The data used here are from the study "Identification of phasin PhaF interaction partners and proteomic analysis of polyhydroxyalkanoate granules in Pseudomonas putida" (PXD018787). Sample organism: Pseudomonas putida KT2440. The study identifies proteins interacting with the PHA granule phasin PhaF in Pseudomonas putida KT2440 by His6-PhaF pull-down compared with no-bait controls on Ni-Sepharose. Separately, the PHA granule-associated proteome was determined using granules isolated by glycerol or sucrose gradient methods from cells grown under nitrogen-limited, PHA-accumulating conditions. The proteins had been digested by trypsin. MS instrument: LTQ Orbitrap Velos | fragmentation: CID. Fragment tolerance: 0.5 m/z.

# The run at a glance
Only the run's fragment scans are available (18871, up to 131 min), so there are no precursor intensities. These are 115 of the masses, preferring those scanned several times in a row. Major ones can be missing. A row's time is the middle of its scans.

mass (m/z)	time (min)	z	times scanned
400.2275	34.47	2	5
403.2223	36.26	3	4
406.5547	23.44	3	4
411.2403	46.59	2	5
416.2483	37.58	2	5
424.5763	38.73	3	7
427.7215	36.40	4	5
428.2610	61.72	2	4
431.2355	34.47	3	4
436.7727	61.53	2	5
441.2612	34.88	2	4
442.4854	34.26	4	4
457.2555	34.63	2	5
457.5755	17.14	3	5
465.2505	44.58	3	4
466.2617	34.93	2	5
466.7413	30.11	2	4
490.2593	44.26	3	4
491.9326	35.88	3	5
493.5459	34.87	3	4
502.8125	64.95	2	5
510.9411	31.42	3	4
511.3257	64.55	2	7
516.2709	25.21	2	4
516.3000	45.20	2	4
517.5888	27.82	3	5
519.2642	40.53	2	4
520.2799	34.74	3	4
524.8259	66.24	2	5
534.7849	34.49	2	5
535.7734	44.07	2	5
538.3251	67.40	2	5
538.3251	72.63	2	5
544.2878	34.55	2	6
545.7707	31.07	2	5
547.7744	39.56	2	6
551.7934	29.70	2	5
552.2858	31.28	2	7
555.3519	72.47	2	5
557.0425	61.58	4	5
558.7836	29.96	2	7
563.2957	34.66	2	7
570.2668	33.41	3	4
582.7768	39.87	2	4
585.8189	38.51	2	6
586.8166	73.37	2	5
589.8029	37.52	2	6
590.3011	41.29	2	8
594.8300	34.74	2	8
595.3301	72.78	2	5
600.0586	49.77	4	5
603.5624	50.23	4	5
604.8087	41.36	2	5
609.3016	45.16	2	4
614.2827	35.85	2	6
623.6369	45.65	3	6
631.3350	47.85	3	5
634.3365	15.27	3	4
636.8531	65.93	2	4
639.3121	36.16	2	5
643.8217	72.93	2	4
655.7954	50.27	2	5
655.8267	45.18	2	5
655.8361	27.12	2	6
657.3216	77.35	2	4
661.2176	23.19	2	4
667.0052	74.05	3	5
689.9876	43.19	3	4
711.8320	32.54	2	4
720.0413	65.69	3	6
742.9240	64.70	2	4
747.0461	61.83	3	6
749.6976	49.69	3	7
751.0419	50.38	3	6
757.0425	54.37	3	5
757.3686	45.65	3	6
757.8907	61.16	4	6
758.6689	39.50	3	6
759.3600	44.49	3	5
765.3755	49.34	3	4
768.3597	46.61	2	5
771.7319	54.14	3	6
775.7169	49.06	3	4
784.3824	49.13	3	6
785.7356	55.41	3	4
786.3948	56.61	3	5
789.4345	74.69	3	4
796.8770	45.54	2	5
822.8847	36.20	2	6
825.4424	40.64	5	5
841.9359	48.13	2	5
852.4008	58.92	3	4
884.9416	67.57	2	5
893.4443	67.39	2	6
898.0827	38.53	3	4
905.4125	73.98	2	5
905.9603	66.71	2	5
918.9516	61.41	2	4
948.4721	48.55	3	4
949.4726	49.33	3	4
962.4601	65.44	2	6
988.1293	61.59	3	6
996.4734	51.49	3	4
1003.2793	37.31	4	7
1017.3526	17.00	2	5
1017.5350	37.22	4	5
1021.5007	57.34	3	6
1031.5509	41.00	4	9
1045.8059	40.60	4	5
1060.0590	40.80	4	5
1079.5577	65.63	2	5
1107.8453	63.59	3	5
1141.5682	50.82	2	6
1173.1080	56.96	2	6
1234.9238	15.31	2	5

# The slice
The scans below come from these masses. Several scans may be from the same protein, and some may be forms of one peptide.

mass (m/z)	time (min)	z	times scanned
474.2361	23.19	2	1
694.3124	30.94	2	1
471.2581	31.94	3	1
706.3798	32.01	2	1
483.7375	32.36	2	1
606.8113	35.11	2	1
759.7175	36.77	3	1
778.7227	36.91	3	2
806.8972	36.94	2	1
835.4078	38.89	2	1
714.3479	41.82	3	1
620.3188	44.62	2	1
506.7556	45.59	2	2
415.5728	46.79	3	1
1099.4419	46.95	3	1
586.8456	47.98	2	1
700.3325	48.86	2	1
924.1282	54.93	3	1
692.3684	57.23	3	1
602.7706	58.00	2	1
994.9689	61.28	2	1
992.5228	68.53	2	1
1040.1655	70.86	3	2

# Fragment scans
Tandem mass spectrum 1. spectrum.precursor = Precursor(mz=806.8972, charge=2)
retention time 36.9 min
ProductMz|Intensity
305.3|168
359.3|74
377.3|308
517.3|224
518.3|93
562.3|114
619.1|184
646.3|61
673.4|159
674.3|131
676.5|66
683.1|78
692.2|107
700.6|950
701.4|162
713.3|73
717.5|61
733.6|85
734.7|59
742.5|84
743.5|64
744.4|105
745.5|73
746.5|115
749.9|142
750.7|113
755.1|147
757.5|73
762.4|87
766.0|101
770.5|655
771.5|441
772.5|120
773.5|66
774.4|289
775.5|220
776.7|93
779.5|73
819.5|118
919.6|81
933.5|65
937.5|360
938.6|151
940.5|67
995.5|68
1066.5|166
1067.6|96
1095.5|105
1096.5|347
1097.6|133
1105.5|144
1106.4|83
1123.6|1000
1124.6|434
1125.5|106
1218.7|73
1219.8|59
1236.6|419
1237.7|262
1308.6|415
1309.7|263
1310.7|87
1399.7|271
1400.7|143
Peak assignments:
305.3	y3 +GTK
517.3	y5 +PD
673.4	y6 +R
774.4	y7 +T
937.5	y8 +Y
1066.5	y9 +E
1123.6	y10 +G
562.3	y10(2+)
1236.6	y11 +L
619.1	y11(2+)
1399.7	y12 +Y
700.6	y12(2+)
749.9	y13(2+) +V
377.3	b3 +NVY
676.5	b6 +LGE
940.5	b8 +YT
1096.5	b9 +R
1308.6	b11 +PD
757.5	y7-NH3
919.6	y8-H2O
1105.5	y10-H2O
1218.7	y11-H2O
359.3	b3-H2O
518.3	y5 M+1
938.6	y8 M+1
1067.6	y9 M+1
1097.6	b9 M+1
1106.4	y10-H2O M+1
1124.6	y10 M+1
1219.8	y11-H2O M+1
1237.7	y11 M+1
1309.7	b11 M+1
1400.7	y12 M+1
Potential peptides:
1. NVYLGEYTRPDGTK: 0.99

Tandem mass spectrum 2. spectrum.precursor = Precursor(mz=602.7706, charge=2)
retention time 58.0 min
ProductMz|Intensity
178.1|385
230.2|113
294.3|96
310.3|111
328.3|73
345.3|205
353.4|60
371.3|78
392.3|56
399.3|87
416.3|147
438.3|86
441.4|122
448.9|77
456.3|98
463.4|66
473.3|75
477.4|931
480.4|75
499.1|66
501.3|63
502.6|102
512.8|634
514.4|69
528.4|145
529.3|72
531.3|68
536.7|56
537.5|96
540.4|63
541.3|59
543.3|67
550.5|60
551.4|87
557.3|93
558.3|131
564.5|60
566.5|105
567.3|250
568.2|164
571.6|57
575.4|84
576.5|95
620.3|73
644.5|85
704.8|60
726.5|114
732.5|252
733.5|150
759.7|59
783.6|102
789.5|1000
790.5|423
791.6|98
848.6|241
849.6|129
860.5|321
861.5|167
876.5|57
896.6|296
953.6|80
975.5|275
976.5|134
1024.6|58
Peak assignments:
294.3	y2 +FK
441.4	y3 +F
528.4	y4 +S
732.5	y6 +FG
789.5	y7 +G
860.5	y8 +A
975.5	y9 +D
230.2	b2 +DN
345.3	b3 +D
416.3	b4 +A
473.3	b5 +G
620.3	b6 +F
567.3	y5-H2O
328.3	b3-NH3
399.3	b4-NH3
456.3	b5-NH3
733.5	y6 M+1
790.5	y7 M+1
861.5	y8 M+1
976.5	y9 M+1
Potential peptides:
1. DNDAGFGSFFK: 0.90

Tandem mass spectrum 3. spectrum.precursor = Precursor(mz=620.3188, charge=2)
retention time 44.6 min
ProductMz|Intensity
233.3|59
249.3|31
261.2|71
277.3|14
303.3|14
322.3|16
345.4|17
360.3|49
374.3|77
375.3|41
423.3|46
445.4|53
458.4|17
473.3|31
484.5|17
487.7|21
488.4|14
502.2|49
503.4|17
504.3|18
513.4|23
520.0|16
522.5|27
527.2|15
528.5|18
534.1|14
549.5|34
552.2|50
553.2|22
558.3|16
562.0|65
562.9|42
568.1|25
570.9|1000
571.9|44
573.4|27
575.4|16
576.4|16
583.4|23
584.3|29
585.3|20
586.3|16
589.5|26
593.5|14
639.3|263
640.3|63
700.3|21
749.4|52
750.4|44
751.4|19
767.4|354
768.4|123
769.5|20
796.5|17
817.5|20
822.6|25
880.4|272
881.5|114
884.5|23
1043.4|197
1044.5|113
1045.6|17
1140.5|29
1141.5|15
Peak assignments:
423.3	y3 +TFR
552.2	y4 +E
639.3	y5 +S
767.4	y6 +Q
880.4	y7 +L
1043.4	y8 +Y
1140.5	y9 +P
570.9	y9(2+)
360.3	b3 +VPY
473.3	b4 +L
749.4	y6-H2O
583.4	b5-H2O
584.3	b5-NH3
445.4	a4
573.4	a5
553.2	y4 M+1
640.3	y5 M+1
768.4	y6 M+1
881.5	y7 M+1
1044.5	y8 M+1
1141.5	y9 M+1
Potential peptides:
1. VPYLQSETFR: 0.99

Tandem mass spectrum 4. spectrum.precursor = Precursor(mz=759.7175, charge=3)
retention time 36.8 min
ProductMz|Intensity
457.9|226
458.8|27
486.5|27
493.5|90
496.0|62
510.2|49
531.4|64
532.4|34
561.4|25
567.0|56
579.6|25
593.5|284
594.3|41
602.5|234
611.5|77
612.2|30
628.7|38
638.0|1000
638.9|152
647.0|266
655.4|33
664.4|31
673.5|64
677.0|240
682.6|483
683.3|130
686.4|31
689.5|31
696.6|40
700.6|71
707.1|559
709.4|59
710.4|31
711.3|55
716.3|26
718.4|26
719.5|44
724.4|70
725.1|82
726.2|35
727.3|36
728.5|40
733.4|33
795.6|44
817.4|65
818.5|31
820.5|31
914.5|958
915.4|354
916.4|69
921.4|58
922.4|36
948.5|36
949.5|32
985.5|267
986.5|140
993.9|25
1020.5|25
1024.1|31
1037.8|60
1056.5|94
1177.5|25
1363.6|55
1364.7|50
Peak assignments:
689.5	y7
817.4	y9 +GA
914.5	y10 +P
457.9	y10(2+)
985.5	y11 +A
493.5	y11(2+)
1056.5	y12 +A
820.5	y19(2+)
510.2	b6
709.4	b8 +QA
948.5	b11 +PAA
647.0	b15(2+)
1363.6	b16 +A
682.6	b16(2+)
602.5	b14-H2O(2+)
638.0	b15-H2O(2+)
710.4	b8 M+1
818.5	y9 M+1
915.4	y10 M+1
986.5	y11 M+1
1364.7	b16 M+1
Potential peptides:
1. AAAPQAQAPAAATTAAPGAVDEAAGK: 0.90

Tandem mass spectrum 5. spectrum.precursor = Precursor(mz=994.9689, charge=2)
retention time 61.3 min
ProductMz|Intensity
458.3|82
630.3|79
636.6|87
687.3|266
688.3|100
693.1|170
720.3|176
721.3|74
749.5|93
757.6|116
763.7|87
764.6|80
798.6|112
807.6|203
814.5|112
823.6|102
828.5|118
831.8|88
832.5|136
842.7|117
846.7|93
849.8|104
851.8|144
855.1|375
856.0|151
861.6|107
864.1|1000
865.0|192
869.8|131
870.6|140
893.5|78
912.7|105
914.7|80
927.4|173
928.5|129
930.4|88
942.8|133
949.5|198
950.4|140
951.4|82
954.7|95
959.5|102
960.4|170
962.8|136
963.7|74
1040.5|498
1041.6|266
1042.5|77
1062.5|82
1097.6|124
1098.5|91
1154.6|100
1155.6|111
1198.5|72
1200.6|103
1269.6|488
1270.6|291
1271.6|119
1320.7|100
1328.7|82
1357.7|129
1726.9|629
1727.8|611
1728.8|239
Peak assignments:
720.3	y7
949.5	y10 +GGD
1062.5	y11 +L
814.5	b8
927.4	b9 +L
1040.5	b10 +L
1097.6	b11 +G
1154.6	b12 +G
1269.6	b13 +D
828.5	b17(2+)
1726.9	b18 +A
864.1	b18(2+)
855.1	b18-H2O(2+)
458.3	a5
721.3	y7 M+1
928.5	b9 M+1
950.4	y10 M+1
1041.6	b10 M+1
1098.5	b11 M+1
1270.6	b13 M+1
1727.8	b18 M+1
Potential peptides:
1. GHGFSAQELLGGDPAM[Oxidation]AAPF: 0.85

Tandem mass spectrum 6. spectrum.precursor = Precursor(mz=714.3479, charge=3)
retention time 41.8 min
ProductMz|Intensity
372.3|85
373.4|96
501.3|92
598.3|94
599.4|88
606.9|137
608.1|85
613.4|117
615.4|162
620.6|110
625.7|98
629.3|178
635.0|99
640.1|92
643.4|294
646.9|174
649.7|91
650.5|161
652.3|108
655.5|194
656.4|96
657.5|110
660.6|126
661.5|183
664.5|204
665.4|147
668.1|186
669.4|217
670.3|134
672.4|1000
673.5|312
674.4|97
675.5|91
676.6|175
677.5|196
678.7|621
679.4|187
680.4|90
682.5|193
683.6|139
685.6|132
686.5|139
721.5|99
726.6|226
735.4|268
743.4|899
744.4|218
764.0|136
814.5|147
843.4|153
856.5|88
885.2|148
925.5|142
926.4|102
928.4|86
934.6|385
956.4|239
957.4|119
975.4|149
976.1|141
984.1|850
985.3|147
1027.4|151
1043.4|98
Peak assignments:
373.4	y3 +VVR
501.3	y4 +Q
615.4	y5 +N
672.4	y6 +G
743.4	y7 +A
814.5	y8 +A
1043.4	y10 +DN
843.4	b7
956.4	b8 +I
1027.4	b9 +A
664.5	b12(2+) +ADN
735.4	b14(2+) +AA
764.0	b15(2+) +G
885.2	b17(2+) +NQ
934.6	b18(2+) +V
984.1	b19(2+) +V
598.3	y5-NH3 or b11-H2O(2+)
928.4	y9 or a8
673.5	y6 M+1
744.4	y7 M+1
957.4	b8 M+1
Potential peptides:
1. GEHYDQLIAADNAAGNQVVR: 0.99

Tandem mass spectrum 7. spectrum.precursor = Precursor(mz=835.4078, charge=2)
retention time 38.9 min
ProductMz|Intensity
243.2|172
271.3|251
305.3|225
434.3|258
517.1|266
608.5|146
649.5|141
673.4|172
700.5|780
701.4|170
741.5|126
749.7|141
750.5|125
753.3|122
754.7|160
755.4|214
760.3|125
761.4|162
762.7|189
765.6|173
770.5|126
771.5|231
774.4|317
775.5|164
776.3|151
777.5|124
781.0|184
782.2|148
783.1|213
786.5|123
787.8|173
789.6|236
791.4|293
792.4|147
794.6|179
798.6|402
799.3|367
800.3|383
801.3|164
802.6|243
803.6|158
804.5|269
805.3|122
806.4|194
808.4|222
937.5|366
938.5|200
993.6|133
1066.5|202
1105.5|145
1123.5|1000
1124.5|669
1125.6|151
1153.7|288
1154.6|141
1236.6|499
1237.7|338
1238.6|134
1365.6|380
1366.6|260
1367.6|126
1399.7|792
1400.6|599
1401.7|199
Compared with scan 1, the neutral mass is about 57.02 Da heavier. The peaks in common include that scan's y6, y7, y8, y9, y10, y11, y12 and y12(2+). Shifted by that mass: that scan's b3 to 434.3, b9 to 1153.7, b11 to 1365.6.
Peak assignments:
305.3	y3 +GTK
673.4	y6 +RPD
774.4	y7 +T
937.5	y8 +Y
1066.5	y9 +E
1123.5	y10 +G
1236.6	y11 +L
1399.7	y12 +Y
700.5	y12(2+)
271.3	b2 +[Carbamidomethyl]-NV
434.3	b3 +Y
1153.7	b9
1365.6	b11 +PD
1105.5	y10-H2O
243.2	a2
775.5	y7 M+1
938.5	y8 M+1
1124.5	y10 M+1
1154.6	b9 M+1
1237.7	y11 M+1
1366.6	b11 M+1
1400.6	y12 M+1
Potential peptides:
1. [Carbamidomethyl]-NVYLGEYTRPDGTK: 0.85

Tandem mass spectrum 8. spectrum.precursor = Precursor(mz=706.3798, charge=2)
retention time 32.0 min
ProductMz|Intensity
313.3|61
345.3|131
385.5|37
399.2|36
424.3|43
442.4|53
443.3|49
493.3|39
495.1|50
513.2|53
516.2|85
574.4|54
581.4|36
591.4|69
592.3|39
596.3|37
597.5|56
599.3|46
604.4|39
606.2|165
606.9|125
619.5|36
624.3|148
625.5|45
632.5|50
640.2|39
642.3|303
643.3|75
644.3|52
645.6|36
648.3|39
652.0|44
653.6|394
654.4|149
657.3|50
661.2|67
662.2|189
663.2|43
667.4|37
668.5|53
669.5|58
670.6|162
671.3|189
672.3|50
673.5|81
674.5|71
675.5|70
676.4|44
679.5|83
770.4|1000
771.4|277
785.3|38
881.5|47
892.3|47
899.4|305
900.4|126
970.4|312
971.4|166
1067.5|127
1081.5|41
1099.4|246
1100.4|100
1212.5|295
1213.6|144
Peak assignments:
345.3	y3 +GLR
574.4	y5 +ND
673.5	y6 +V
770.4	y7 +P
899.4	y8 +E
970.4	y9 +A
1099.4	y10 +E
1212.5	y11 +L
606.9	y11(2+)
671.3	y12(2+) +K
313.3	b3 +AKL
513.2	b5 +EA
642.3	b6 +E
1067.5	b10
881.5	y8-H2O
1081.5	y10-H2O
424.3	b4-H2O
495.1	b5-H2O
624.3	b6-H2O
643.3	b6 M+1
771.4	y7 M+1
900.4	y8 M+1
971.4	y9 M+1
1100.4	y10 M+1
1213.6	y11 M+1
Potential peptides:
1. AKLEAEPVNDGLR: 0.99

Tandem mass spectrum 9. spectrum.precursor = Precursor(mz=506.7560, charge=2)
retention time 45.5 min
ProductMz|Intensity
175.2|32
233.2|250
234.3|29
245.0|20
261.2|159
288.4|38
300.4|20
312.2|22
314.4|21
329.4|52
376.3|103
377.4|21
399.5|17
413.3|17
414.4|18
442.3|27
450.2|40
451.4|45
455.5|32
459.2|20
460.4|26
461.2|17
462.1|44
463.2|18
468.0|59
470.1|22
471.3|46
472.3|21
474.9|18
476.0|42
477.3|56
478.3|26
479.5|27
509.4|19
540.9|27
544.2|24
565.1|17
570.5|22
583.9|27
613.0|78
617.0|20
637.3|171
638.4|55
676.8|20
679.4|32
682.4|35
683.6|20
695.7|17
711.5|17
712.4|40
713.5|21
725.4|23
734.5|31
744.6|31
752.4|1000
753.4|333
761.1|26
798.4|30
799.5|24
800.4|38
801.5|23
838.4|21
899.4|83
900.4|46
Peak assignments:
175.2	y1 +R
288.4	y2 +I
451.4	y3 +Y
637.3	y5 +EG
752.4	y6 +D
899.4	y7 +F
261.2	b2 +LF
376.3	b3 +D
725.4	b6 +EGY
838.4	b7 +I
734.5	y6-H2O
233.2	a2
477.3	a4
377.4	b3 M+1
638.4	y5 M+1
753.4	y6 M+1
900.4	y7 M+1
Potential peptides:
1. LFDEGYIR: 0.99

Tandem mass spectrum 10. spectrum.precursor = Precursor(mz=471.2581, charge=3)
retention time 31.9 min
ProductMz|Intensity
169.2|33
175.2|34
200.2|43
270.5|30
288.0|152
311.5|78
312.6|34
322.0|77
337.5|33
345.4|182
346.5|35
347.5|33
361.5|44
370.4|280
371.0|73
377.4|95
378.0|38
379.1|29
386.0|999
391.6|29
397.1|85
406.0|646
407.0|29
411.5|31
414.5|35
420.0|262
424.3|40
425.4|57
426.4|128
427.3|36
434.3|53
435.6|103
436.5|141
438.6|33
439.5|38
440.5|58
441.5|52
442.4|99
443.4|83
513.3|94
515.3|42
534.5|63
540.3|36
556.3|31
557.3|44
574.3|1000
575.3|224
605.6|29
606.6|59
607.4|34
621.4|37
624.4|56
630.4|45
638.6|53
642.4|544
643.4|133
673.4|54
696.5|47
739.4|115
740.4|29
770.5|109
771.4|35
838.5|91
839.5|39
Same neutral mass as scan 8, in a different charge state and at about the same time. The peaks in common include that scan's b5, b6, y3, y5, y6 and y7.
Peak assignments:
175.2	y1 +R
345.4	y3 +GL
574.3	y5 +ND
288.0	y5(2+)
673.4	y6 +V
770.5	y7 +P
386.0	y7(2+)
200.2	b2 +AK
442.4	b4 +LE
513.3	b5 +A
642.4	b6 +E
739.4	b7 +P
370.4	b7(2+)
838.5	b8 +V
420.0	b8(2+)
556.3	y5-H2O
557.3	y5-NH3
424.3	b4-H2O
624.4	b6-H2O
575.3	y5 M+1
643.4	b6 M+1
740.4	b7 M+1
771.4	y7 M+1
839.5	b8 M+1
Potential peptides:
1. AKLEAEPVNDGLR: 0.90

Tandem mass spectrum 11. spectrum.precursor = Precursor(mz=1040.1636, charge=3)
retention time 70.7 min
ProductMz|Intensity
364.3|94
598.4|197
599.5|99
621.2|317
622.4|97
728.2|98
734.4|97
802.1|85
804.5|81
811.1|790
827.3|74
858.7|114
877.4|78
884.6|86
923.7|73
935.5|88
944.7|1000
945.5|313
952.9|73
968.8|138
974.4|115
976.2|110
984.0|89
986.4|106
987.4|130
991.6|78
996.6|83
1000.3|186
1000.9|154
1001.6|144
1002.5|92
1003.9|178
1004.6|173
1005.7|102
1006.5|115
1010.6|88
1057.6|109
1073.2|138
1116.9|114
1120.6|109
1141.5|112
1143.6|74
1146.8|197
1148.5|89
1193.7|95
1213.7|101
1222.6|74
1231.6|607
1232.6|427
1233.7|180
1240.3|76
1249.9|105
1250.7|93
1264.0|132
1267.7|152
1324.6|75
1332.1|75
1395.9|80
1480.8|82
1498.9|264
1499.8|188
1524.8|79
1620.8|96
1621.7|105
Peak assignments:
364.3	y3 +GC[Carbamidomethyl]K
621.2	y6 +GAE
734.4	y7 +L
976.2	y9 +EL
1120.6	y11 +GS
1620.8	y16
811.1	y16(2+)
944.7	y19(2+) +PAV
1000.9	y20(2+) +L
1073.2	y22(2+) +GS
1146.8	y23(2+) +F
827.3	b8
974.4	b9 +F
1231.6	b12 +GSL
1498.9	b15 +PAV
1000.3	b20(2+)
1249.9	b25(2+)
935.5	y19-H2O(2+)
1213.7	b12-H2O
1480.8	b15-H2O
622.4	y6 M+1
1232.6	b12 M+1
1499.8	b15 M+1
1621.7	y16 M+1
Potential peptides:
1. VQGDVAAWFGSLPAVPAAC[Carbamidomethyl]TGSELLGAEGC[Carbamidomethyl]K: 0.90

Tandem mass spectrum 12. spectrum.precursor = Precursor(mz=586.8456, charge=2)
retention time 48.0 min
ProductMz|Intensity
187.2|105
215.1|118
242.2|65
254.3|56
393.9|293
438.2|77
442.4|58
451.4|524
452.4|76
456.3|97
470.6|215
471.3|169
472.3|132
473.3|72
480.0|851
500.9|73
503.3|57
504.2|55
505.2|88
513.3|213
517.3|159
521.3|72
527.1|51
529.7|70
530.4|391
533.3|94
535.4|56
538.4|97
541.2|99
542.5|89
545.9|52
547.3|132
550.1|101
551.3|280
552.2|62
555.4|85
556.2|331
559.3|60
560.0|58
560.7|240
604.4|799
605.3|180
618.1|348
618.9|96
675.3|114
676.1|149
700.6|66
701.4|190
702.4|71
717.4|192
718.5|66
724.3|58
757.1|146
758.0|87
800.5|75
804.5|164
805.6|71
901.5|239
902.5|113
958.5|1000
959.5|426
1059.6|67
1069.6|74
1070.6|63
Peak assignments:
517.3	y5
604.4	y6 +S
717.4	y7 +L
804.5	y8 +S
901.5	y9 +P
451.4	y9(2+)
958.5	y10 +G
480.0	y10(2+)
1059.6	y11 +T
530.4	y11(2+)
215.1	b2 +LT
456.3	b5 +GPS
393.9	y8-H2O(2+)
521.3	y11-H2O(2+)
438.2	b5-H2O
551.3	b6-H2O
187.2	a2
552.2	b6-H2O M+1
605.3	y6 M+1
718.5	y7 M+1
805.6	y8 M+1
902.5	y9 M+1
959.5	y10 M+1
Potential peptides:
1. LTGPSLSSLVAK: 0.99

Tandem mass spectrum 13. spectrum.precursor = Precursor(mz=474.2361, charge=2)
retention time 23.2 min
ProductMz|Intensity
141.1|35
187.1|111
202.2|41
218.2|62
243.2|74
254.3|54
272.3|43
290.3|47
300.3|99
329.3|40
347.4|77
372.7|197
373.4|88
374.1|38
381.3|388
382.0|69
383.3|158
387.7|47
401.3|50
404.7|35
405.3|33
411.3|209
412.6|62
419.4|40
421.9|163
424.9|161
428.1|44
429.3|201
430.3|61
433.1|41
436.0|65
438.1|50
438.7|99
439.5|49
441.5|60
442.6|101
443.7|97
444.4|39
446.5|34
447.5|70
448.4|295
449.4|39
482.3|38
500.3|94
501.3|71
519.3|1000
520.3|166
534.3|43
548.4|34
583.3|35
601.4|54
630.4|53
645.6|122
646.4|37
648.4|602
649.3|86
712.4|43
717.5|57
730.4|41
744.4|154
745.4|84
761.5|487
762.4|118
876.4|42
Peak assignments:
218.2	y2 +AK
347.4	y3 +E
448.4	y4 +T
519.3	y5 +A
648.4	y6 +E
761.5	y7 +L
381.3	y7(2+)
876.4	y8 +D
438.7	y8(2+)
187.1	b2 +AD
300.3	b3 +L
429.3	b4 +E
500.3	b5 +A
601.4	b6 +T
730.4	b7 +E
329.3	y3-H2O
630.4	y6-H2O
744.4	y7-NH3
411.3	b4-H2O
482.3	b5-H2O
583.3	b6-H2O
712.4	b7-H2O
449.4	y4 M+1
520.3	y5 M+1
649.3	y6 M+1
745.4	y7-NH3 M+1
762.4	y7 M+1
Potential peptides:
1. ADLEATEAK: 0.99

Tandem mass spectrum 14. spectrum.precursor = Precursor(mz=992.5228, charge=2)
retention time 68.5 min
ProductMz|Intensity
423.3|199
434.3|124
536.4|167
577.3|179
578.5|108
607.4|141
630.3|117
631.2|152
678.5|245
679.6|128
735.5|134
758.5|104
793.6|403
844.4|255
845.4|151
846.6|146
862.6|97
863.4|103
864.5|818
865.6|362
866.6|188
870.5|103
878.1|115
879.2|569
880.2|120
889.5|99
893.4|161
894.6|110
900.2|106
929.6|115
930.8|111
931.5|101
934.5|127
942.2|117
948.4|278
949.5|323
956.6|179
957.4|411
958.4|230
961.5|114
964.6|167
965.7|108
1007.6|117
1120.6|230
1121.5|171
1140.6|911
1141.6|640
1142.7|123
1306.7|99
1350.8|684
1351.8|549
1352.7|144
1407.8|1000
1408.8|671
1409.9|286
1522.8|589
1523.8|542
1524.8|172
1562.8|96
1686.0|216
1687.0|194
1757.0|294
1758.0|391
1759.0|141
Peak assignments:
423.3	y3 +YLK
536.4	y4 +L
607.4	y5 +A
678.5	y6 +A
793.6	y7 +D
864.5	y8 +A
1140.6	y10 +YI
1350.8	y12 +PI
1407.8	y13 +G
1522.8	y14 +D
1686.0	y15 +Y
1757.0	y16 +A
879.2	y16(2+)
577.3	b5
844.4	b8 +GPI
1007.6	b9 +Y
1120.6	b10 +I
1306.7	b12 +AD
434.3	a4
679.6	y6 M+1
845.4	b8 M+1
865.6	y8 M+1
1121.5	b10 M+1
1141.6	y10 M+1
1351.8	y12 M+1
1408.8	y13 M+1
1523.8	y14 M+1
1687.0	y15 M+1
1758.0	y16 M+1
Potential peptides:
1. VQAYDGPIYIADAALYLK: 0.99

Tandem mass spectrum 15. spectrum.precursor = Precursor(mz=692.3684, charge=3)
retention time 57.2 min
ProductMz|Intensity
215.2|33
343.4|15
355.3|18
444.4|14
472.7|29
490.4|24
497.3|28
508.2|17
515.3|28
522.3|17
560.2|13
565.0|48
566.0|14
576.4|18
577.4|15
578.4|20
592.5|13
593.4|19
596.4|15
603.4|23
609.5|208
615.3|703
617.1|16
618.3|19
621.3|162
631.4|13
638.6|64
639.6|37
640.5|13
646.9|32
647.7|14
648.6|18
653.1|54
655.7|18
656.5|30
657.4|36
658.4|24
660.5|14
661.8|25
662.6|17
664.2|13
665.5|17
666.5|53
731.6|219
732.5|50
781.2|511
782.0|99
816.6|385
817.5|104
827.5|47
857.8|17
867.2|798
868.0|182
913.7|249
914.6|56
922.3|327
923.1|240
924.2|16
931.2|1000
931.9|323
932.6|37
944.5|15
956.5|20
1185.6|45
Peak assignments:
490.4	y4
472.7	y8(2+)
565.0	y10(2+) +LA
638.6	y11(2+) +F
731.6	y13(2+) +DA
781.2	y14(2+) +V
867.2	y16(2+) +TA
931.2	y17(2+) +Q
215.2	b2 +TL
515.3	b5 +QTA
497.3	b5-H2O
621.3	y17(3+) or b12-H2O(2+)
816.6	y15(2+) or y7
Potential peptides:
1. TLQTAVDAFLAKPNDETLK: 0.99

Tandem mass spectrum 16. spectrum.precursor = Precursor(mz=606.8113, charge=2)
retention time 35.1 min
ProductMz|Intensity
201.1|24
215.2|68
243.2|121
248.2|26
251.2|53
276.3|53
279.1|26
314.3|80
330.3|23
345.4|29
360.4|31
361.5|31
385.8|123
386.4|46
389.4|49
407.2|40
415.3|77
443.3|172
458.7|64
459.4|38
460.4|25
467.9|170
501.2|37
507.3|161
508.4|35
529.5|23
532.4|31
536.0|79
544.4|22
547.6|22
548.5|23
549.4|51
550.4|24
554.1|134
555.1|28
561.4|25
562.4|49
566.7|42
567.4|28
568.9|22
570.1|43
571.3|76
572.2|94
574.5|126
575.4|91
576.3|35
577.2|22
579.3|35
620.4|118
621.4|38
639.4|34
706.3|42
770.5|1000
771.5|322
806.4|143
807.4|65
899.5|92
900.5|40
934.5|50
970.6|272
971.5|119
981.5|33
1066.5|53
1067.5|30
Compared with scan 8, the neutral mass is about 199.14 Da lighter. Recurring here: scan 8's y3, y5, y7, y8 and y9. Shifted by that mass: that scan's b5 to 314.3 (b3 here), b6 to 443.3 (b4 here).
Peak assignments:
345.4	y3 +GLR
574.5	y5 +ND
770.5	y7 +PV
385.8	y7(2+)
899.5	y8 +E
970.6	y9 +A
243.2	b2 +LE
314.3	b3 +A
443.3	b4 +E
639.4	b6 +PV
215.2	a2
415.3	a4
771.5	y7 M+1
900.5	y8 M+1
971.5	y9 M+1
Potential peptides:
1. LEAEPVNDGLR: 0.99

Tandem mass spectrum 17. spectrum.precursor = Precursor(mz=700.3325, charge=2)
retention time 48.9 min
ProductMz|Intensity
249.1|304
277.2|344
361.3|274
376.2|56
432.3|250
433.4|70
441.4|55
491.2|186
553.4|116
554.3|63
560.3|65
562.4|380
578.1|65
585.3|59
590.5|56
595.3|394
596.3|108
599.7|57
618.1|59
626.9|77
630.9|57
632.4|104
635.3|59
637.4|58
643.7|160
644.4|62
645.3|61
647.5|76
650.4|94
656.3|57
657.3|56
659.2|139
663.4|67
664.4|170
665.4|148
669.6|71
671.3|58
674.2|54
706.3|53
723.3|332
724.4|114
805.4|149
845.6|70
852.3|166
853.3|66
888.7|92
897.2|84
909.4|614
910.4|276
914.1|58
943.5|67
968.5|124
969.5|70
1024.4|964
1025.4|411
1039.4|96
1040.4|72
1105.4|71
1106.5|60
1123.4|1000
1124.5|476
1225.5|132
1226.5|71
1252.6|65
Peak assignments:
361.3	y2 +WR
432.3	y3 +A
595.3	y4 +Y
723.3	y5 +Q
852.3	y6 +E
909.4	y7 +G
1024.4	y8 +D
1123.4	y9 +V
562.4	y9(2+)
643.7	y10(2+) +Y
277.2	b2 +IY
376.2	b3 +V
491.2	b4 +D
805.4	b7 +GEQ
968.5	b8 +Y
1039.4	b9 +A
1225.5	b10 +W
706.3	y5-NH3
1105.4	y9-H2O
553.4	y9-H2O(2+)
659.2	b6-H2O
249.1	a2
433.4	y3 M+1
596.3	y4 M+1
724.4	y5 M+1
853.3	y6 M+1
910.4	y7 M+1
969.5	b8 M+1
1025.4	y8 M+1
1040.4	b9 M+1
1124.5	y9 M+1
1226.5	b10 M+1
Potential peptides:
1. IYVDGEQYAWR: 0.99

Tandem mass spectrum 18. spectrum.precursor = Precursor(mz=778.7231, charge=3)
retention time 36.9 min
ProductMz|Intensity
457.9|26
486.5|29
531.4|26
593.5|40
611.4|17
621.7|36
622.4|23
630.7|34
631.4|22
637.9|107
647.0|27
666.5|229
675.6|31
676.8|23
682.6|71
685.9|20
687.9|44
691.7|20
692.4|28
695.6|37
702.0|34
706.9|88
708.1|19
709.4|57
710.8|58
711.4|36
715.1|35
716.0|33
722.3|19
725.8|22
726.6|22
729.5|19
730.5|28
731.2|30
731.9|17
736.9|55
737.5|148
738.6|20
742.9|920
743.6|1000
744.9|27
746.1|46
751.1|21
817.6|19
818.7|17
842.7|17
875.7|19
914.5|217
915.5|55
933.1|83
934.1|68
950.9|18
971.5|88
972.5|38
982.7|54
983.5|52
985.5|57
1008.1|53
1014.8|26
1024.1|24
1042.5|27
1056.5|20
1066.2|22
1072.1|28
Peak assignments:
971.5	y10
1042.5	y11 +A
709.4	b8
637.9	b15-H2O(2+)
972.5	y10 M+1
Potential peptides:
1. AAAPQAQAPAAATTAAPGAVD[Carbamidomethyl]EAAGK: 0.15
2. AAAPQAQAPAAATTAAPGAVDE[Carbamidomethyl]AAGK: 0.15

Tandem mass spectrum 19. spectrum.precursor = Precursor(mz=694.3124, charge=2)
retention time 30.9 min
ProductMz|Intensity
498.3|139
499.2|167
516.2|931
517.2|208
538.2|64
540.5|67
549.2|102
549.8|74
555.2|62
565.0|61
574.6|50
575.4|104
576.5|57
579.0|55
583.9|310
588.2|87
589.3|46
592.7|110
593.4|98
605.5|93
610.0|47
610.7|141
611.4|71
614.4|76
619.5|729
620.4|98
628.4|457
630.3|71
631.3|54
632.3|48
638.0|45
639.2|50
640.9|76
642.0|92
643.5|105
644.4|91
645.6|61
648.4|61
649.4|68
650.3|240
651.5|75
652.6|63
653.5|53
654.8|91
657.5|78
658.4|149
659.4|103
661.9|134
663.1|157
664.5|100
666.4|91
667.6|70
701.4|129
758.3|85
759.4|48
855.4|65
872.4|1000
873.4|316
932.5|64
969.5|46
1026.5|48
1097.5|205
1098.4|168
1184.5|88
Peak assignments:
516.2	y6
630.3	y7 +N
517.2	b4
588.2	b5 +A
701.4	b6 +L
758.3	b7 +G
872.4	b8 +N
969.5	b9 +P
1026.5	b10 +G
1097.5	b11 +A
1184.5	b12 +S
628.4	b13(2+) +A
498.3	y6-H2O
642.0	y13-H2O(2+)
855.4	b8-NH3
499.2	b4-H2O or y6-NH3
759.4	b7 M+1
873.4	b8 M+1
1098.4	b11 M+1
Potential peptides:
1. SYEHALGNPGASAN: 0.99

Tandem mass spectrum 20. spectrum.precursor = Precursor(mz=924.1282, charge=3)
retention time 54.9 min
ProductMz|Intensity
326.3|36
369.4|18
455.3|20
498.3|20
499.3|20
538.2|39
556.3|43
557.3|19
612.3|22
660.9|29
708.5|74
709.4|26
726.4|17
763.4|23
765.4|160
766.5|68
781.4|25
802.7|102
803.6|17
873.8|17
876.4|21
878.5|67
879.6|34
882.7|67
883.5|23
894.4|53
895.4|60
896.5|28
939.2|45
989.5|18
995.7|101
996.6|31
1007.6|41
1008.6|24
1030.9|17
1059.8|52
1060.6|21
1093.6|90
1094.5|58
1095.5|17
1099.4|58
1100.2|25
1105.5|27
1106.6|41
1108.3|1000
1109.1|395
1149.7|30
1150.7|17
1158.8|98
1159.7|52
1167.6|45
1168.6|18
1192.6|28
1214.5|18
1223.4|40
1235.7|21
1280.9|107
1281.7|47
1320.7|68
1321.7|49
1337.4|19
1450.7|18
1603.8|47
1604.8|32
Peak assignments:
498.3	y4
708.5	y6 +PI
765.4	y7 +G
878.5	y8 +L
1093.6	y10 +SQ
1320.7	y13 +GAV
660.9	y13(2+)
1603.8	y16 +PAD
802.7	y16(2+)
882.7	y17(2+) +C[Carbamidomethyl]
939.2	y18(2+) +L
995.7	y19(2+) +I
1059.8	y21(2+) +GA
1108.3	y22(2+) +P
1158.8	y23(2+) +T
1223.4	y24(2+) +E
1280.9	y25(2+) +D
326.3	b3 +PLD
455.3	b4 +E
556.3	b5 +T
781.4	b8 +PGA
894.4	b9 +I
1007.6	b10 +L
1167.6	b11 +C[Carbamidomethyl]
1450.7	b14 +PAD
538.2	b5-H2O
763.4	b8-H2O
876.4	b9-H2O
557.3	b5 M+1
766.5	y7 M+1
879.6	y8 M+1
1008.6	b10 M+1
1094.5	y10 M+1
1168.6	b11 M+1
1321.7	y13 M+1
1604.8	y16 M+1
Potential peptides:
1. PLDETPGAILC[Carbamidomethyl]PADGAVSQLGPIEHGR: 0.99

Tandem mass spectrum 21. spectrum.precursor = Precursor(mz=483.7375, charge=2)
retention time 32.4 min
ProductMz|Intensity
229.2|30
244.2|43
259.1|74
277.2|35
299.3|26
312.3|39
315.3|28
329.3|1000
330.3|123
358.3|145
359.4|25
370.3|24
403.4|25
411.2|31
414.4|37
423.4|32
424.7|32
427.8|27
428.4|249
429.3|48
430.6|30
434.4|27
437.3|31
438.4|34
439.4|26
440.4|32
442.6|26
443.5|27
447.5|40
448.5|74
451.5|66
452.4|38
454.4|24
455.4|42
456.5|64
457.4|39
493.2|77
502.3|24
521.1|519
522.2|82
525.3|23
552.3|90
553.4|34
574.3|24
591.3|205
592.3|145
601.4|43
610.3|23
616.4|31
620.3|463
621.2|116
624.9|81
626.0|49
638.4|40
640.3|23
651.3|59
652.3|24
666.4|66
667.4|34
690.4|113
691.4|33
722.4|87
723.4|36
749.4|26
Peak assignments:
329.3	y3 +PGR
428.4	y4 +V
591.3	y5 +Y
690.4	y6 +V
277.2	b2 +EM[Oxidation]
638.4	b5 +VYV
259.1	b2-H2O
358.3	b3-H2O
521.1	b4-H2O
620.3	b5-H2O
359.4	b3-H2O M+1
429.3	y4 M+1
522.2	b4-H2O M+1
621.2	b5-H2O M+1
691.4	y6 M+1
Potential peptides:
1. EM[Oxidation]VYVPGR: 0.99

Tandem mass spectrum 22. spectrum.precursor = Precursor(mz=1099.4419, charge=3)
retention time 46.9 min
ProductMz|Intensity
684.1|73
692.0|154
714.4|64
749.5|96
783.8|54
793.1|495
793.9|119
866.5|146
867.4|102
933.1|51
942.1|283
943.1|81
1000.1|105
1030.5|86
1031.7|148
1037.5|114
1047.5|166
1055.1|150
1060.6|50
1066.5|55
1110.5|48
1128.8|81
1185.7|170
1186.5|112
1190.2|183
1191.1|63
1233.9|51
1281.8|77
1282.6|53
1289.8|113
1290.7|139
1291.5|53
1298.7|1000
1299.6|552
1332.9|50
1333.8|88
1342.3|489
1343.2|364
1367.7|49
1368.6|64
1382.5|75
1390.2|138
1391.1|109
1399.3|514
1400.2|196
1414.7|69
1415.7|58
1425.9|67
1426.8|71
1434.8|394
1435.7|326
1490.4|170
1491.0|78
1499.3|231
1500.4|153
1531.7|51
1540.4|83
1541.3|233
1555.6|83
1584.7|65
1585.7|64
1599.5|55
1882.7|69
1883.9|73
Peak assignments:
1030.5	y8
1382.5	y11 +NTH
692.0	y11(2+)
749.5	y12(2+) +D
1584.7	y13 +S
793.1	y13(2+)
866.5	y14(2+) +F
1882.7	y15 +C[Trioxidation]
942.1	y15(2+)
1185.7	y19(2+)
1298.7	y21(2+) +PE
1342.3	y22(2+) +S
1399.3	y23(2+) +N
1434.8	y24(2+) +A
1499.3	y25(2+) +E
1555.6	y26(2+) +L
1037.5	y26(3+)
1599.5	y27(2+) +S
1066.5	y27(3+)
1414.7	b13
1540.4	b26(2+)
1289.8	y21-H2O(2+)
1390.2	y23-H2O(2+)
1490.4	y25-H2O(2+) or y25-NH3(2+)
1415.7	b13 M+1
1585.7	y13 M+1
Potential peptides:
1. VSLEANSPEDEQDC[Trioxidation]FSDNTHYSHFYDAK: 0.90

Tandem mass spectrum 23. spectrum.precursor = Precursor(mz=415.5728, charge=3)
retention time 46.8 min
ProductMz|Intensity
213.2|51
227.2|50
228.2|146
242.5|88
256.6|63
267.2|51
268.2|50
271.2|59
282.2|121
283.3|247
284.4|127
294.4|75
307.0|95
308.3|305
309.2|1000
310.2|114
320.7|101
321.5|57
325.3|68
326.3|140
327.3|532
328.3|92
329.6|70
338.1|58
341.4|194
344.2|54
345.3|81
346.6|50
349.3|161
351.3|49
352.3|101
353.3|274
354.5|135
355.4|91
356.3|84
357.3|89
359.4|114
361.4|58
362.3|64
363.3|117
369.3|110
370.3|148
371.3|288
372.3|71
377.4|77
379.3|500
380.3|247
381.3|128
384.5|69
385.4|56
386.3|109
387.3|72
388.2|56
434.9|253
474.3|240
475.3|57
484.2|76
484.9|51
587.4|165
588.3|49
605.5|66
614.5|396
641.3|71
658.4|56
Peak assignments: none made
Potential peptides: none found

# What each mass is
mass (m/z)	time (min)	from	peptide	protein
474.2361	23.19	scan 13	ADLEATEAK	Imelysin-like domain-containing protein (Q88PD7)
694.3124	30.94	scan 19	SYEHALGNPGASAN	Imelysin-like domain-containing protein (Q88PD7)
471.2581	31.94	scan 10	AKLEAEPVNDGLR	Imelysin-like domain-containing protein (Q88PD7)
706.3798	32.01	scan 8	AKLEAEPVNDGLR	Imelysin-like domain-containing protein (Q88PD7)
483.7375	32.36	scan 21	EM[Oxidation]VYVPGR	psd
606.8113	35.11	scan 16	LEAEPVNDGLR	Imelysin-like domain-containing protein (Q88PD7)
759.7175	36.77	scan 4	AAAPQAQAPAAATTAAPGAVDEAAGK	Imelysin-like domain-containing protein (Q88PD7)
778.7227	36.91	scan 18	AAAPQAQAPAAATTAAPGAVD[Carbamidomethyl]EAAGK (only a guess)	Imelysin-like domain-containing protein (Q88PD7), if the peptide is right
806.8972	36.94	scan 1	NVYLGEYTRPDGTK	Imelysin-like domain-containing protein (Q88PD7)
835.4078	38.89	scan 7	[Carbamidomethyl]-NVYLGEYTRPDGTK	Imelysin-like domain-containing protein (Q88PD7)
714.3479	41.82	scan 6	GEHYDQLIAADNAAGNQVVR	Imelysin-like domain-containing protein (Q88PD7)
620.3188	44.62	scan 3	VPYLQSETFR	Imelysin-like domain-containing protein (Q88PD7)
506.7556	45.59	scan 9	LFDEGYIR	Aspartyl/asparaginy/proline hydroxylase domain-containing protein (Q88E96)
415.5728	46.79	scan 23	no label	-
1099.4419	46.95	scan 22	VSLEANSPEDEQDC[Trioxidation]FSDNTHYSHFYDAK	Imelysin-like domain-containing protein (Q88PD7)
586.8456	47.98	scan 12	LTGPSLSSLVAK	Imelysin-like domain-containing protein (Q88PD7)
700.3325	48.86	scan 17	IYVDGEQYAWR	Aspartyl/asparaginy/proline hydroxylase domain-containing protein (Q88E96)
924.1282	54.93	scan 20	PLDETPGAILC[Carbamidomethyl]PADGAVSQLGPIEHGR	psd
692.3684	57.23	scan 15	TLQTAVDAFLAKPNDETLK	Imelysin-like domain-containing protein (Q88PD7)
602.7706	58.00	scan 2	DNDAGFGSFFK	Aspartyl/asparaginy/proline hydroxylase domain-containing protein (Q88E96)
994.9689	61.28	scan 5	GHGFSAQELLGGDPAM[Oxidation]AAPF	psd
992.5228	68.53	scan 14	VQAYDGPIYIADAALYLK	ydcS
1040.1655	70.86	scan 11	VQGDVAAWFGSLPAVPAAC[Carbamidomethyl]TGSELLGAEGC[Carbamidomethyl]K	ydcS

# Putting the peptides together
- Scans 1, 3, 4, 6, 7, 8, 10, 12, 13, 15, 16, 19 and 22: 11 peptides of Imelysin-like domain-containing protein (PP_0913, Q88PD7). These scans cover residues 29-54, 77-95, 106-115, 144-157, 271-283, 304-331, 335-360, 371-379 and 390-409 of its 443 residues. Scan 18 may belong here too.
- Scans 2, 9 and 17: 3 peptides of Aspartyl/asparaginy/proline hydroxylase domain-containing protein (PP_4570, Q88E96). These scans cover residues 87-94, 99-109 and 185-195 of its 311 residues.
- Scans 5, 20 and 21: 3 peptides of Phosphatidylserine decarboxylase proenzyme (psd, Q88DB9). These scans cover residues 77-103, 109-128 and 156-163 of its 287 residues.
- Scans 11 and 14: 2 peptides of Polyamine ABC transporter, periplasmic polyamine-binding protein (ydcS, Q88MT2). These scans cover residues 182-199 and 311-341 of its 381 residues.